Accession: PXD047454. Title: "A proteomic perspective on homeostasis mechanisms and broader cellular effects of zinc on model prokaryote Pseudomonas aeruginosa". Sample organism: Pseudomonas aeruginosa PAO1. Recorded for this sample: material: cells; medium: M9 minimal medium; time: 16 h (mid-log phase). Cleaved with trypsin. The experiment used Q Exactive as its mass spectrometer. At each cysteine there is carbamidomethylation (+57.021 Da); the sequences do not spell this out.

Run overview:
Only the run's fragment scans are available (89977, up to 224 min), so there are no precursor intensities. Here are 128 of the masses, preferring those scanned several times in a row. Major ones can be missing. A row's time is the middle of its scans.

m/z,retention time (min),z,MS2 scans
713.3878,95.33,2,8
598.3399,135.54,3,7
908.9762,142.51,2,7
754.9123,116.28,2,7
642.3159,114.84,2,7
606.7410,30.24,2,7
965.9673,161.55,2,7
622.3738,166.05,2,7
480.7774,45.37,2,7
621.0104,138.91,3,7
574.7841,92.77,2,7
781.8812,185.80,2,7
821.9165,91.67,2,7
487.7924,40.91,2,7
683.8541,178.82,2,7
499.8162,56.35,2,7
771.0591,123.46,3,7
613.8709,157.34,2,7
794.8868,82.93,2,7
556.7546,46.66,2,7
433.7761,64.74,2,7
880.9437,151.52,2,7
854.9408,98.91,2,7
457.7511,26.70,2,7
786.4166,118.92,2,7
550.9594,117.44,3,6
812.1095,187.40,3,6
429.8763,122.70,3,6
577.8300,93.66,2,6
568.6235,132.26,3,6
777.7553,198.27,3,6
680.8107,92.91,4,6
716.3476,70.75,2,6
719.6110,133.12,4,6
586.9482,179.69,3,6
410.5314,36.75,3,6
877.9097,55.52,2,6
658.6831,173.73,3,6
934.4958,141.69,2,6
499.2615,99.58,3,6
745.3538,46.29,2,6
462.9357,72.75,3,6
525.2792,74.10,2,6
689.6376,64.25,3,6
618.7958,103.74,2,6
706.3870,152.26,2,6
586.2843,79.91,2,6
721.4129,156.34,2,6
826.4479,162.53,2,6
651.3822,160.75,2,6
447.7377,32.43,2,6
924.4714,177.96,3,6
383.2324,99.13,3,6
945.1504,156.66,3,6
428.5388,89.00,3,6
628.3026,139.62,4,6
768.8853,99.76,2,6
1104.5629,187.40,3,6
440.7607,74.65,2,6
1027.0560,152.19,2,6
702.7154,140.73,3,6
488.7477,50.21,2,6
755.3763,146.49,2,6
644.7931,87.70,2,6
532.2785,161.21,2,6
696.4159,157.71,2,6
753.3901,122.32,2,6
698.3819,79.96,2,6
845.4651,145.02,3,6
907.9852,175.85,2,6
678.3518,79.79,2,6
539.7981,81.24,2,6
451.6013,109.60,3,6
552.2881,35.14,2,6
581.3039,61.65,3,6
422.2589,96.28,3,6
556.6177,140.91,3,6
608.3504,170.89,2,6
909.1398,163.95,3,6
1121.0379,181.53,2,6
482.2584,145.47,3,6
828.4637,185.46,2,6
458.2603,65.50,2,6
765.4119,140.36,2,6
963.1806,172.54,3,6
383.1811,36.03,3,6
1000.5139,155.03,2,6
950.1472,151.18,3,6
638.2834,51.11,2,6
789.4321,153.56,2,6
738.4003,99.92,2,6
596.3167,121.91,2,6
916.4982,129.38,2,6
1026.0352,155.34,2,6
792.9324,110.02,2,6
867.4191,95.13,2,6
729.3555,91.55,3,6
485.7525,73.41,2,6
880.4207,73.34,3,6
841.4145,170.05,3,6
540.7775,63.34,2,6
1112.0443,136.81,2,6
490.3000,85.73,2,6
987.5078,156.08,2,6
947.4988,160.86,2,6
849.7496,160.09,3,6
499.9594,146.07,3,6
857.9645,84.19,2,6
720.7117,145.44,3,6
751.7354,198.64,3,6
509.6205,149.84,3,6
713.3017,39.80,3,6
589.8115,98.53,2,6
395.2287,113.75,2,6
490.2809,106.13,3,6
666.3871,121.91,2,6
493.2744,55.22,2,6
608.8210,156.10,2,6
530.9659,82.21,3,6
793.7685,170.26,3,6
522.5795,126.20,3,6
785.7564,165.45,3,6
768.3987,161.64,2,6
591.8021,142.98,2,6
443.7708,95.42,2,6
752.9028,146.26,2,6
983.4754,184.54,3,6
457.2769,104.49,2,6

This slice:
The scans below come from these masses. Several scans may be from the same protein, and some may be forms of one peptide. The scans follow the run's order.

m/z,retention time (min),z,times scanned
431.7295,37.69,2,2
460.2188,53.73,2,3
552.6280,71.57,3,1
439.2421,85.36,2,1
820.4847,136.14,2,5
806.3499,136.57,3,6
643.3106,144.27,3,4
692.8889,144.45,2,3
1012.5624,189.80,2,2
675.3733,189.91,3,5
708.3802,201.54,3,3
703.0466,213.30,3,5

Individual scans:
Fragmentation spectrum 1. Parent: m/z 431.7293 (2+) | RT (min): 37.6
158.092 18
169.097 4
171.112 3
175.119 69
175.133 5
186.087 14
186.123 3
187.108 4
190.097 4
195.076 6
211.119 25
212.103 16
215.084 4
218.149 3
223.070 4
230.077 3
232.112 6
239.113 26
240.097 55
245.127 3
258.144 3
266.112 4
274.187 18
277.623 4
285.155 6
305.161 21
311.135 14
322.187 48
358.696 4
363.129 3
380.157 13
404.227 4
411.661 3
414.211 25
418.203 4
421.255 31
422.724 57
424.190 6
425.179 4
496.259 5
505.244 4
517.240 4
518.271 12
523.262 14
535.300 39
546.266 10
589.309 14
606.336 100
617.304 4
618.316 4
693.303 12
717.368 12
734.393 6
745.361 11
Annotated peaks:
- y1-17, 158.092
- y1, 175.119
- internal-AN, 186.087
- b2-18, 239.113
- b2-17, 240.097
- internal-ANV, 285.155
- y2-17, 305.161
- b3-17, 311.135
- y2, 322.187
- y3-17, 404.227
- y3, 421.255
- p-18^2+, 422.724
- b4-18, 424.190
- b4-17, 425.179
- y4-17, 518.271
- b5-18, 523.262
- y4, 535.300
- y5-17, 589.309
- y5, 606.336
- y6-17, 717.368
- y6, 734.393
Peptide call: QQANVFR
Match probability: 99%
Source protein: Tryptophan synthase beta chain (trpB, P07345)

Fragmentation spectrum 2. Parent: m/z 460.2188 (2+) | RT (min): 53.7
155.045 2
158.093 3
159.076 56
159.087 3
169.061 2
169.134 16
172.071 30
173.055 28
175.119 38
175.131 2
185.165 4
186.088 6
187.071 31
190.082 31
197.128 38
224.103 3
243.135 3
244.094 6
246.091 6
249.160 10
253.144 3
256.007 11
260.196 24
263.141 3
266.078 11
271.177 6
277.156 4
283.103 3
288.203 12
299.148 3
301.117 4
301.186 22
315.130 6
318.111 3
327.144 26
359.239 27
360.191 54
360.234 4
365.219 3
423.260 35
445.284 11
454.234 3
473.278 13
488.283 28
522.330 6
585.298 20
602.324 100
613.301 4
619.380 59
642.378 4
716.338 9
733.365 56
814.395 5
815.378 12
Annotated peaks:
- y1-17, 158.093
- a2, 159.076
- b2-18, 169.061
- y1, 175.119
- b2, 187.071
- internal-NE, 244.094
- internal-MN, 246.091
- y2-17, 271.177
- y2, 288.203
- internal-NEA, 315.130
- b3, 318.111
- y3, 359.239
- y4, 488.283
- y5-17, 585.298
- y5, 602.324
- y6-17, 716.338
- y6, 733.365
Peptide call: DAMNEALR
Match probability: 99%
Source protein: Tryptophan synthase beta chain (trpB, P07345)

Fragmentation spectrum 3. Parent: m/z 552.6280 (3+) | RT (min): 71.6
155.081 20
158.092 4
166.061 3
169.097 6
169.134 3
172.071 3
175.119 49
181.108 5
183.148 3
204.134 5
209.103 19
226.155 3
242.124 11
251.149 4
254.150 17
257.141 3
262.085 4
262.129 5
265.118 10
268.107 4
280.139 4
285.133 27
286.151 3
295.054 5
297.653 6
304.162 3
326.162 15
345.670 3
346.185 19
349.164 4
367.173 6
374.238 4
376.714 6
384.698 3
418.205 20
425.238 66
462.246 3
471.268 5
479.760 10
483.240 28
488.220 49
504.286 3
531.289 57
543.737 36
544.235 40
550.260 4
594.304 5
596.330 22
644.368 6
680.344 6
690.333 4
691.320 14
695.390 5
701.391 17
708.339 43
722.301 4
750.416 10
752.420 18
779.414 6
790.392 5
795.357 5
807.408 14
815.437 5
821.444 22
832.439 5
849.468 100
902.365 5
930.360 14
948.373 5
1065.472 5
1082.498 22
Annotated peaks:
- internal-PG, 155.081
- y1-17, 158.092
- internal-NG, 172.071
- y1, 175.119
- a2, 181.108
- b2, 209.103
- y4^2+, 242.124
- internal-LH, 251.149
- internal-GVP, 254.150
- b3-18, 262.129
- b3, 280.139
- b6^2+, 297.653
- b7^2+, 326.162
- b8-18^2+, 345.670
- y3, 346.185
- b4-18, 349.164
- b4, 367.173
- y7^2+, 376.714
- y8^2+, 425.238
- b5-18, 462.246
- y4, 483.240
- b6, 594.304
- y5, 596.330
- a8, 680.344
- b8-18, 690.333
- b8-17, 691.320
- y6, 695.390
- b8, 708.339
- y7, 752.420
- a9, 779.414
- b9-17, 790.392
- b9, 807.408
- y8-17, 832.439
- y8, 849.468
Peptide call: HAASLNGGVPGVLHGNR
Match probability: 99%
Source protein: Tryptophan synthase beta chain (trpB, P07345)
Probable co-eluting peptide: APIKNEADNGLLNER, charge 3, m/z 551.96; its peaks: b2 169.097, y2 304.162, y3 418.205, y4 531.289, y5 644.368, y6 701.391, y7 815.437

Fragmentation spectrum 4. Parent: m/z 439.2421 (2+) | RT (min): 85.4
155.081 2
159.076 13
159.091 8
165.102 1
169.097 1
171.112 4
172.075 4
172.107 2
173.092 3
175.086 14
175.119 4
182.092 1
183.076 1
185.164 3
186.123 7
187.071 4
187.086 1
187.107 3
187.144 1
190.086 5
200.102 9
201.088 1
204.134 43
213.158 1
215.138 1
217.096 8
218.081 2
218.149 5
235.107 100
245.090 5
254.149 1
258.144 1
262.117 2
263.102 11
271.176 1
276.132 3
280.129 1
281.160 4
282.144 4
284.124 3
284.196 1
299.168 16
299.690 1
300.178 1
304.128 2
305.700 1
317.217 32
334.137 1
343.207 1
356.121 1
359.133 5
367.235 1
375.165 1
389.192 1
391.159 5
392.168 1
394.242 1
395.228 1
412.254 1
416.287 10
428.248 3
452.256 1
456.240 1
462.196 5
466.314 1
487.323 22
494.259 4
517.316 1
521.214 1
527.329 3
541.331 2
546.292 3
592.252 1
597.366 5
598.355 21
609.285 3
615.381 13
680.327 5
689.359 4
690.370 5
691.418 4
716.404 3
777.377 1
Annotated peaks:
- internal-AV, 171.112
- internal-QA-28, 172.107
- internal-VI-28, 185.164
- y2-18, 186.123
- y2-17, 187.107
- internal-QA, 200.102
- y2, 204.134
- internal-VI, 213.158
- a2, 235.107
- b2-18, 245.090
- b2, 263.102
- internal-FQ, 276.132
- internal-AVI, 284.196
- y3, 317.217
- b3, 391.159
- internal-QAVI, 412.254
- y4, 416.287
- b4, 462.196
- y5, 487.323
- y6-17, 598.355
- y6, 615.381
Peptide call: DFQAVIGK
Match probability: 99%
Source protein: Tryptophan synthase beta chain (trpB, P07345)
Probable co-eluting peptide: LKGELPADFAEK, charge 3, m/z 439.91; its peaks: b4 428.248, y4 494.259, b5 541.331, y5 609.285, y6 680.327, y7 777.377

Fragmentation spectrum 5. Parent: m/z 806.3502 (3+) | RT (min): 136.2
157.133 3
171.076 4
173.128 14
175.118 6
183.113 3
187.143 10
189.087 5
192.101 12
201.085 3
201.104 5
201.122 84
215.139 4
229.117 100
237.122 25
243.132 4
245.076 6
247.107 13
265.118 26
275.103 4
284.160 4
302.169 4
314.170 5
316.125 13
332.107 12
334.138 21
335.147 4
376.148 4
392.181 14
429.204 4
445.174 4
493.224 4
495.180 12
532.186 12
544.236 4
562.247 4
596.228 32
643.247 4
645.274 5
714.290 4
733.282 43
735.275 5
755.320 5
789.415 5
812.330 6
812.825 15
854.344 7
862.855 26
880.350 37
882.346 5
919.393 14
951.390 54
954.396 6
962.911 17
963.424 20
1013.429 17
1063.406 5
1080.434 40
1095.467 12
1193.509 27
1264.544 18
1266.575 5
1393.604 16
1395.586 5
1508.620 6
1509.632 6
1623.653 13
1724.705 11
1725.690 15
Annotated peaks:
- internal-TS-18, 171.076
- y1, 175.118
- internal-IT-28, 187.143
- internal-TS, 189.087
- internal-EA, 201.085
- a2, 201.122
- internal-IT, 215.139
- b2, 229.117
- internal-YT-28, 237.122
- internal-LE, 243.132
- internal-DE, 245.076
- internal-YT-18, 247.107
- internal-YT, 265.118
- internal-TSI-18, 284.160
- internal-TSI, 302.169
- internal-EAL, 314.170
- internal-TDD, 332.107
- y2, 335.147
- b3, 392.181
- b4, 493.224
- y3, 495.180
- b5-18, 562.247
- y4, 596.228
- y5, 733.282
- y13^2+, 812.330
- y14-17^2+, 854.344
- y14^2+, 862.855
- y6, 880.350
- y15^2+, 919.393
- y7, 951.390
- y16-17^2+, 954.396
- y16^2+, 962.911
- y17^2+, 1013.429
- y8-17, 1063.406
- y8, 1080.434
- y9, 1193.509
- y10, 1264.544
- y11, 1393.604
- y12, 1508.620
- y12 13C, 1509.632
- y13, 1623.653
- y14, 1724.705
Peptide call: VEYTSITDDEALEAFHTCCR
Match probability: 99%
Source protein: Tryptophan synthase beta chain (trpB, P07345)

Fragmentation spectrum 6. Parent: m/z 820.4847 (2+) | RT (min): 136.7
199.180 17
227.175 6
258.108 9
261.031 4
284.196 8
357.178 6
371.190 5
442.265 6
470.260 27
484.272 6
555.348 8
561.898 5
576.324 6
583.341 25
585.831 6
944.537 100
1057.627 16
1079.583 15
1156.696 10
Annotated peaks:
- a2, 199.180
- b2, 227.175
- internal-GAE, 258.108
- b3, 284.196
- internal-GAEV, 357.178
- internal-LGAE, 371.190
- b5, 484.272
- a6, 555.348
- y6, 576.324
- b6, 583.341
- y10, 944.537
- y11, 1057.627
- y12, 1156.696
Peptide call: LLGAEVIPVTAGTGTLK
Match probability: 90%
Source protein: Tryptophan synthase beta chain (trpB, P07345)

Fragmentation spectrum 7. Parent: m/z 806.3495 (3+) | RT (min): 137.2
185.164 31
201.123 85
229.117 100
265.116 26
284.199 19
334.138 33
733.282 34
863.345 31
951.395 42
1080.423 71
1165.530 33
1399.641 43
The same precursor as scan 5. The peaks in common include that scan's b2, y5, y7 and y8.
Annotated peaks:
- a2, 201.123
- b2, 229.117
- internal-YT, 265.116
- y5, 733.282
- y6-17, 863.345
- y7, 951.395
- y8, 1080.423
Peptide call: VEYTSITDDEALEAFHTCCR
Match probability: 60%
Also possible: something else (confidence 40%)
Source protein: Tryptophan synthase beta chain (trpB, P07345), if the peptide is right

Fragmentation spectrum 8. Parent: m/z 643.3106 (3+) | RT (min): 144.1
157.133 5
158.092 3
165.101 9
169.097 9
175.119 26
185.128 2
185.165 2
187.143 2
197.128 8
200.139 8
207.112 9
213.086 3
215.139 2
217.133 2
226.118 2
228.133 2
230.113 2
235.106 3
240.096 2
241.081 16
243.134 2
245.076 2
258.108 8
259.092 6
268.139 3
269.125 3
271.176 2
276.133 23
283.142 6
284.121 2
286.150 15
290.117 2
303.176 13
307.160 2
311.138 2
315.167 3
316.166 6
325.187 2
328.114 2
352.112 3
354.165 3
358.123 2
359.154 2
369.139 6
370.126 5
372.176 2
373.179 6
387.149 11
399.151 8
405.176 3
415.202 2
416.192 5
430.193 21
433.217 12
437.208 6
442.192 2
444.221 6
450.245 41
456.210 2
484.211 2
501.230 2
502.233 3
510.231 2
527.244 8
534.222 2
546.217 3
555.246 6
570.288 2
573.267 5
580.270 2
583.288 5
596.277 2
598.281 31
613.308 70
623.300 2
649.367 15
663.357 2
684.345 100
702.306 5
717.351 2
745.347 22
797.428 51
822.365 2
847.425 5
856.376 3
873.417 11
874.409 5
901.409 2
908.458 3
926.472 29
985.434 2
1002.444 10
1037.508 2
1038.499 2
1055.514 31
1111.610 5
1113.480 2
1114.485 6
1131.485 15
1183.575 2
Annotated peaks:
- internal-LA-28, 157.133
- y1-17, 158.092
- internal-PA, 169.097
- y1, 175.119
- internal-LA, 185.128
- b2, 200.139
- internal-AY-28, 207.112
- internal-DP, 213.086
- internal-EL-28, 215.139
- internal-QE-28, 230.113
- internal-AY, 235.106
- internal-QE-18, 240.096
- internal-EE-18, 241.081
- internal-EL, 243.134
- internal-QE, 258.108
- internal-EE, 259.092
- internal-FQ, 276.133
- internal-YF-28, 283.142
- internal-DPA, 284.121
- y2-17, 286.150
- y2, 303.176
- y4^2+, 307.160
- internal-YF, 311.138
- b3, 315.167
- internal-PAF, 316.166
- internal-DDP, 328.114
- internal-EEL-18, 354.165
- internal-KDD, 359.154
- internal-QEE-18, 369.139
- internal-EEL, 372.176
- b7^2+, 373.179
- internal-QEE, 387.149
- internal-DDPA, 399.151
- internal-FQE, 405.176
- b4, 430.193
- y3-17, 433.217
- b8^2+, 437.208
- internal-PAFQ, 444.221
- y3, 450.245
- internal-KDDP, 456.210
- internal-AYFQ, 510.231
- b5, 527.244
- internal-FQEE, 534.222
- a6, 570.288
- internal-PAFQE, 573.267
- b6-18, 580.270
- y9-18^2+, 583.288
- y4-17, 596.277
- b6, 598.281
- y4, 613.308
- y5, 684.345
- internal-PAFQEE, 702.306
- a7, 717.351
- b7, 745.347
- y6, 797.428
- b8-17, 856.376
- y7-18, 908.458
- y7, 926.472
- b9, 1002.444
- y8-18, 1037.508
- y8, 1055.514
- b10-18, 1113.480
- b10, 1131.485
- y9, 1183.575
Peptide call: AKDDPAFQEELAYFQR
Match probability: 99%
Source protein: Tryptophan synthase beta chain (trpB, P07345)

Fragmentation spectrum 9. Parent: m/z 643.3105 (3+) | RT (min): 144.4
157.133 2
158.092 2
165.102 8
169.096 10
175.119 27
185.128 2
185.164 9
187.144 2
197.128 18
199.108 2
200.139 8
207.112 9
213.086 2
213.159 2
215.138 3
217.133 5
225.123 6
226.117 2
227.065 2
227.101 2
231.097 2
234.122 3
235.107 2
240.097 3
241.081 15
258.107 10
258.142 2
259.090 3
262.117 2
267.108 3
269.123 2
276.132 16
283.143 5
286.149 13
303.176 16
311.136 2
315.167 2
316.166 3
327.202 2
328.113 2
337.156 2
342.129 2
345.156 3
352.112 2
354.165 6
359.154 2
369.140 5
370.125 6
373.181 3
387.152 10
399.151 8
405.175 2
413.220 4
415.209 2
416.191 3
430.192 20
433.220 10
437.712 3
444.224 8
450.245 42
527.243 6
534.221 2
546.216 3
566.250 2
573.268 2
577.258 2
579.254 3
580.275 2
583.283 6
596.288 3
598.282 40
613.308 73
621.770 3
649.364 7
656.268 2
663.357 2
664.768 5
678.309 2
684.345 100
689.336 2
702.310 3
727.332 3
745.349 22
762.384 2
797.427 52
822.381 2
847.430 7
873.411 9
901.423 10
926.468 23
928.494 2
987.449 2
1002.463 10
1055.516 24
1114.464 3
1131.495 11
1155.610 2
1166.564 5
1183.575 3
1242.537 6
Same precursor as scan 8 and at about the same time. Shared peaks include that scan's y2, y3, y4, y5, y6, y7, y8 and y9.
Annotated peaks:
- internal-LA-28, 157.133
- y1-17, 158.092
- internal-PA, 169.096
- y1, 175.119
- internal-LA, 185.128
- b2, 200.139
- internal-AY-28, 207.112
- internal-DP, 213.086
- internal-EE-28, 231.097
- internal-AY, 235.107
- internal-QE-18, 240.097
- internal-EE-18, 241.081
- internal-QE, 258.107
- internal-EE, 259.090
- internal-FQ, 276.132
- internal-YF-28, 283.143
- y2-17, 286.149
- y2, 303.176
- internal-YF, 311.136
- b3, 315.167
- internal-PAF, 316.166
- internal-DDP, 328.113
- internal-KDD, 359.154
- internal-QEE-18, 369.140
- b7^2+, 373.181
- internal-QEE, 387.152
- internal-DDPA, 399.151
- internal-FQE, 405.175
- b4, 430.192
- y3-17, 433.220
- internal-PAFQ, 444.224
- y3, 450.245
- b5, 527.243
- internal-FQEE, 534.221
- b10^2+, 566.250
- internal-PAFQE, 573.268
- b6-18, 580.275
- y9-18^2+, 583.283
- y4-17, 596.288
- b6, 598.282
- y4, 613.308
- y5, 684.345
- internal-PAFQEE, 702.310
- b7-18, 727.332
- b7, 745.349
- y6, 797.427
- b8, 873.411
- y7, 926.468
- y8, 1055.516
- b10-17, 1114.464
- b10, 1131.495
- y9, 1183.575
Peptide call: AKDDPAFQEELAYFQR
Match probability: 99%
Source protein: Tryptophan synthase beta chain (trpB, P07345)

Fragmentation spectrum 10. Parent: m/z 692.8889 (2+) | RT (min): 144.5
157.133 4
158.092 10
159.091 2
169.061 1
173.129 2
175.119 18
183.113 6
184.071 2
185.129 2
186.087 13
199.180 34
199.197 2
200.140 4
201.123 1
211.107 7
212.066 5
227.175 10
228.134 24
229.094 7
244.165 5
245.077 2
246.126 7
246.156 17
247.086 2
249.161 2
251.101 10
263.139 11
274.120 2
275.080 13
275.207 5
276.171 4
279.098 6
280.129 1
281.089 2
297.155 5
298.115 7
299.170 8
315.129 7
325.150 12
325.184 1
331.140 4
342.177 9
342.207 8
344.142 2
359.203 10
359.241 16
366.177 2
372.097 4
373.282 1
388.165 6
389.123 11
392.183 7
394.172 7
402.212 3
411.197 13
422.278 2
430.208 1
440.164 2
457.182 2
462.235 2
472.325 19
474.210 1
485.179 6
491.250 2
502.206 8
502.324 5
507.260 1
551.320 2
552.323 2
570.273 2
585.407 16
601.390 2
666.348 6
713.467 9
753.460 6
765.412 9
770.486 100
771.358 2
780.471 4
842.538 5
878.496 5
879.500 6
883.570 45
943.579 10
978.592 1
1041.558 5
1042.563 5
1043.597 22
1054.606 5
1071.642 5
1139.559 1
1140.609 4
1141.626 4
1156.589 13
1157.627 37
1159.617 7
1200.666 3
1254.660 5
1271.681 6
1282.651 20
Annotated peaks:
- internal-LA-28, 157.133
- y1-17, 158.092
- y1, 175.119
- internal-LA, 185.129
- internal-GQ, 186.087
- a2, 200.140
- b2-17, 211.107
- b2, 228.134
- internal-NN, 229.094
- internal-CI-28, 246.126
- y2, 246.156
- internal-NC-28, 247.086
- internal-CI, 274.120
- internal-NC, 275.080
- internal-IGQ, 299.170
- b3-17, 325.150
- internal-CIG, 331.140
- b3, 342.177
- y3, 359.241
- internal-NCI, 388.165
- internal-NNC, 389.123
- y4, 472.325
- a4, 474.210
- b4-17, 485.179
- b4, 502.206
- y5, 585.407
- y6, 713.467
- y7-17, 753.460
- y7, 770.486
- y8, 883.570
- y9, 1043.597
- y10-17, 1140.609
- y11-17, 1254.660
- y11, 1271.681
Peptide call: INNCIGQILLAR
Match probability: 99%
Source protein: Tryptophan synthase beta chain (trpB, P07345)
Probable co-eluting peptide: LIDYLVDEFKK, charge 2, m/z 691.88; its peaks: b2 227.175, y2 275.207, y3 422.278, y4 551.320, y5 666.348, y6 765.412, y7 878.496, y8 1041.558, y9 1156.589

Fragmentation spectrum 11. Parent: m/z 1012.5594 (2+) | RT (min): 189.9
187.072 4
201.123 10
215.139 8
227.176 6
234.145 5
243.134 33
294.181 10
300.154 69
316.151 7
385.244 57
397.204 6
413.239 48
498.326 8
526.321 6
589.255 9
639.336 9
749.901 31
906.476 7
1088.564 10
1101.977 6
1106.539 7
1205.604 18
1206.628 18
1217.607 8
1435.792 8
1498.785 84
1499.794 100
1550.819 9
Annotated peaks:
- internal-EG, 187.072
- a2, 215.139
- internal-II, 227.176
- b2, 243.134
- y2, 294.181
- b3, 300.154
- a4, 385.244
- b4, 413.239
- a5, 498.326
- b5, 526.321
- y14^2+, 749.901
- y10, 1088.564
- y11, 1217.607
- y14, 1498.785
- y14 13C, 1499.794
Peptide call: LEGIIPALESSHALAEVFK
Match probability: 90%
Source protein: Tryptophan synthase beta chain (trpB, P07345)

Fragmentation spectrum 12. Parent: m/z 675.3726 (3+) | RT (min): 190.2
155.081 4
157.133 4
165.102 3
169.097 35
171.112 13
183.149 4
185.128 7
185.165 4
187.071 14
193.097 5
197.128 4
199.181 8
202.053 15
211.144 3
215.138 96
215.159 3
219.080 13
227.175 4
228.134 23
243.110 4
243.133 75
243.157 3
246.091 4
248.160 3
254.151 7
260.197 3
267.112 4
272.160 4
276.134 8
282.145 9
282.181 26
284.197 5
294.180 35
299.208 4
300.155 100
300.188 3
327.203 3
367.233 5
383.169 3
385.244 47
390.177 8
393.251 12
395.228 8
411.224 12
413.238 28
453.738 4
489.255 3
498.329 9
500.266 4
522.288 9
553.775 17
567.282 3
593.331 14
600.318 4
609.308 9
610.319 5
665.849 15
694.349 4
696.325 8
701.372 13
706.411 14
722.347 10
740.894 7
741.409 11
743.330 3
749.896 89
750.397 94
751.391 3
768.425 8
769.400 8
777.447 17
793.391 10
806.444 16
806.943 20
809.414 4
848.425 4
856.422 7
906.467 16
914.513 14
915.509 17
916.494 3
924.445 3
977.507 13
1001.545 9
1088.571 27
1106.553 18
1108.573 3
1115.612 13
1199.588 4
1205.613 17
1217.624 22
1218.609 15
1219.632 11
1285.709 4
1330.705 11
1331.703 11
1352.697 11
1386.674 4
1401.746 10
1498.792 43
The same neutral mass as scan 11, at another charge and at about the same time. The peaks in common include scan 11's b2, b3, b4, y2, y10, y11, y14 and y14^2+.
Annotated peaks:
- internal-AL-28, 157.133
- internal-PA, 169.097
- internal-GI, 171.112
- internal-IP-28, 183.149
- internal-AL, 185.128
- internal-EG, 187.071
- y3^2+, 197.128
- internal-II-28, 199.181
- internal-IP, 211.144
- a2, 215.138
- internal-II, 227.175
- b2, 243.133
- a3, 272.160
- b3-18, 282.145
- internal-IPA, 282.181
- internal-GII, 284.197
- y2, 294.180
- b3, 300.155
- internal-SSHA, 383.169
- a4, 385.244
- y3, 393.251
- b4-18, 395.228
- internal-PALE, 411.224
- b4, 413.238
- y4, 522.288
- y5, 593.331
- y11-18^2+, 600.318
- y11^2+, 609.308
- y12^2+, 665.849
- y13^2+, 701.372
- y6, 706.411
- y14-18^2+, 740.894
- y14^2+, 749.896
- y14^2+ 13C, 750.397
- y7, 777.447
- y15^2+, 806.444
- y15^2+ 13C, 806.943
- y8, 914.513
- y9, 1001.545
- y10, 1088.571
- y11-18, 1199.588
- y11, 1217.624
- y12, 1330.705
- y12 13C, 1331.703
- y13, 1401.746
- y14, 1498.792
Peptide call: LEGIIPALESSHALAEVFK
Match probability: 99%
Source protein: Tryptophan synthase beta chain (trpB, P07345)

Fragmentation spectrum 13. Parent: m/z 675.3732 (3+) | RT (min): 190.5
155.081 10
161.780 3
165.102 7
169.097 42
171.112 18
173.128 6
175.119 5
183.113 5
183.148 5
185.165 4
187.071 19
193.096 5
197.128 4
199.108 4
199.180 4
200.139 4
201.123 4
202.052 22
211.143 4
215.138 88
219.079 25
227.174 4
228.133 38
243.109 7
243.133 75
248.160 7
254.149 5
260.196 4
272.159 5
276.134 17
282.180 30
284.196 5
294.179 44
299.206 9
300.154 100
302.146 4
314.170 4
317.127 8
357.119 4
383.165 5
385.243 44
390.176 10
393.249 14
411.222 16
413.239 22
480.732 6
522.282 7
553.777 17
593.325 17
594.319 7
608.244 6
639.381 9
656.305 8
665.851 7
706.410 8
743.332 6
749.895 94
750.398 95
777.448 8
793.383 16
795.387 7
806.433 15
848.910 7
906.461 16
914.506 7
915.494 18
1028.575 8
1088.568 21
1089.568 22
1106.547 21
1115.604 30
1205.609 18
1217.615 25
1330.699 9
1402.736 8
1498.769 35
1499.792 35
The same precursor as scan 12 and at about the same time. Shared peaks include scan 12's y8, y10, y11, y12, y12^2+, y14, y14^2+ and y15^2+.
Annotated peaks:
- internal-PA, 169.097
- internal-GI, 171.112
- internal-IP-28, 183.148
- internal-EG, 187.071
- y3^2+, 197.128
- internal-II-28, 199.180
- internal-IP, 211.143
- a2, 215.138
- internal-II, 227.174
- b2, 243.133
- a3, 272.159
- internal-IPA, 282.180
- internal-GII, 284.196
- y2, 294.179
- b3, 300.154
- internal-ALE, 314.170
- internal-SSHA, 383.165
- a4, 385.243
- y3, 393.249
- internal-PALE, 411.222
- b4, 413.239
- y5, 593.325
- y12^2+, 665.851
- y6, 706.410
- y14^2+, 749.895
- y14^2+ 13C, 750.398
- y7, 777.448
- y15^2+, 806.433
- y8, 914.506
- y10, 1088.568
- y10 13C, 1089.568
- y11, 1217.615
- y12, 1330.699
- y14, 1498.769
Peptide call: LEGIIPALESSHALAEVFK
Match probability: 99%
Source protein: Tryptophan synthase beta chain (trpB, P07345)

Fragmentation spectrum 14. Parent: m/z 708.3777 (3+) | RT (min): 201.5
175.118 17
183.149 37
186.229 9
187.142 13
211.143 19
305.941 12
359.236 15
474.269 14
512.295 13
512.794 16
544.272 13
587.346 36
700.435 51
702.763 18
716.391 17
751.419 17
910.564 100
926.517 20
Annotated peaks:
- y1, 175.118
- internal-PL-28, 183.149
- internal-PL, 211.143
- y3, 359.236
- y4, 474.269
- y5, 587.346
- y6, 700.435
- y8, 910.564
Peptide call: FGGQYVAETLM(ox)PLILDLAR
Match probability: 90%
Source protein: Tryptophan synthase beta chain (trpB, P07345)

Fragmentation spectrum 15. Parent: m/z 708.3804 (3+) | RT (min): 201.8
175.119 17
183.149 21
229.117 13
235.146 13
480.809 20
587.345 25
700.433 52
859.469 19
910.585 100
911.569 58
Same precursor as scan 14 and at about the same time. The peaks in common include scan 14's y1, y5, y6 and y8.
Annotated peaks:
- y1, 175.119
- internal-LD, 229.117
- y5, 587.345
- y6, 700.433
- y8, 910.585
Peptide call: FGGQYVAETLM(ox)PLILDLAR
Match probability: 60%
Also possible: something else (confidence 40%)
Source protein: Tryptophan synthase beta chain (trpB, P07345), if the peptide is right

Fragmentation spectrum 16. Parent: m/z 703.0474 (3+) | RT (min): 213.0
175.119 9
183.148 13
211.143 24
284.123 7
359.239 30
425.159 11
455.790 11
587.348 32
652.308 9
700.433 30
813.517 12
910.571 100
Against scan 14, this peptide measures about 15.99 Da lighter. The peaks in common include scan 14's y1, y3, y5, y6 and y8.
Annotated peaks:
- y1, 175.119
- internal-PL-28, 183.148
- internal-PL, 211.143
- y3, 359.239
- y8^2+, 455.790
- y5, 587.348
- b6, 652.308
- y6, 700.433
- y7, 813.517
- y8, 910.571
Peptide call: FGGQYVAETLMPLILDLAR
Match probability: 90%
Source protein: Tryptophan synthase beta chain (trpB, P07345)

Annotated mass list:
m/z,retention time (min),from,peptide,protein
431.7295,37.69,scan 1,QQANVFR,trpB
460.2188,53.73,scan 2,DAMNEALR,trpB
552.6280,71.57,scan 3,HAASLNGGVPGVLHGNR,trpB
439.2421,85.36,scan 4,DFQAVIGK,trpB
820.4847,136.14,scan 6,LLGAEVIPVTAGTGTLK,trpB
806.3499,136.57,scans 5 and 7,VEYTSITDDEALEAFHTCCR,trpB
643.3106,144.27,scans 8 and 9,AKDDPAFQEELAYFQR,trpB
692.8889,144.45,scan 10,INNCIGQILLAR,trpB
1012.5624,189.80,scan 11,LEGIIPALESSHALAEVFK,trpB
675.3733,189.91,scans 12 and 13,LEGIIPALESSHALAEVFK,trpB
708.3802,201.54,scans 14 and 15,FGGQYVAETLM(ox)PLILDLAR,trpB
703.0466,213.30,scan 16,FGGQYVAETLMPLILDLAR,trpB

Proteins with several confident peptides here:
- Scans 1, 2, 3, 4, 5, 6, 8, 9, 10, 11, 12, 13, 14 and 16: 10 peptides of Tryptophan synthase beta chain (trpB, P07345). These scans cover residues 17-35, 40-55, 94-105, 148-154, 157-181, 209-216, 273-289 and 328-366 of its 402 residues. Scans 7 and 15 may belong here too.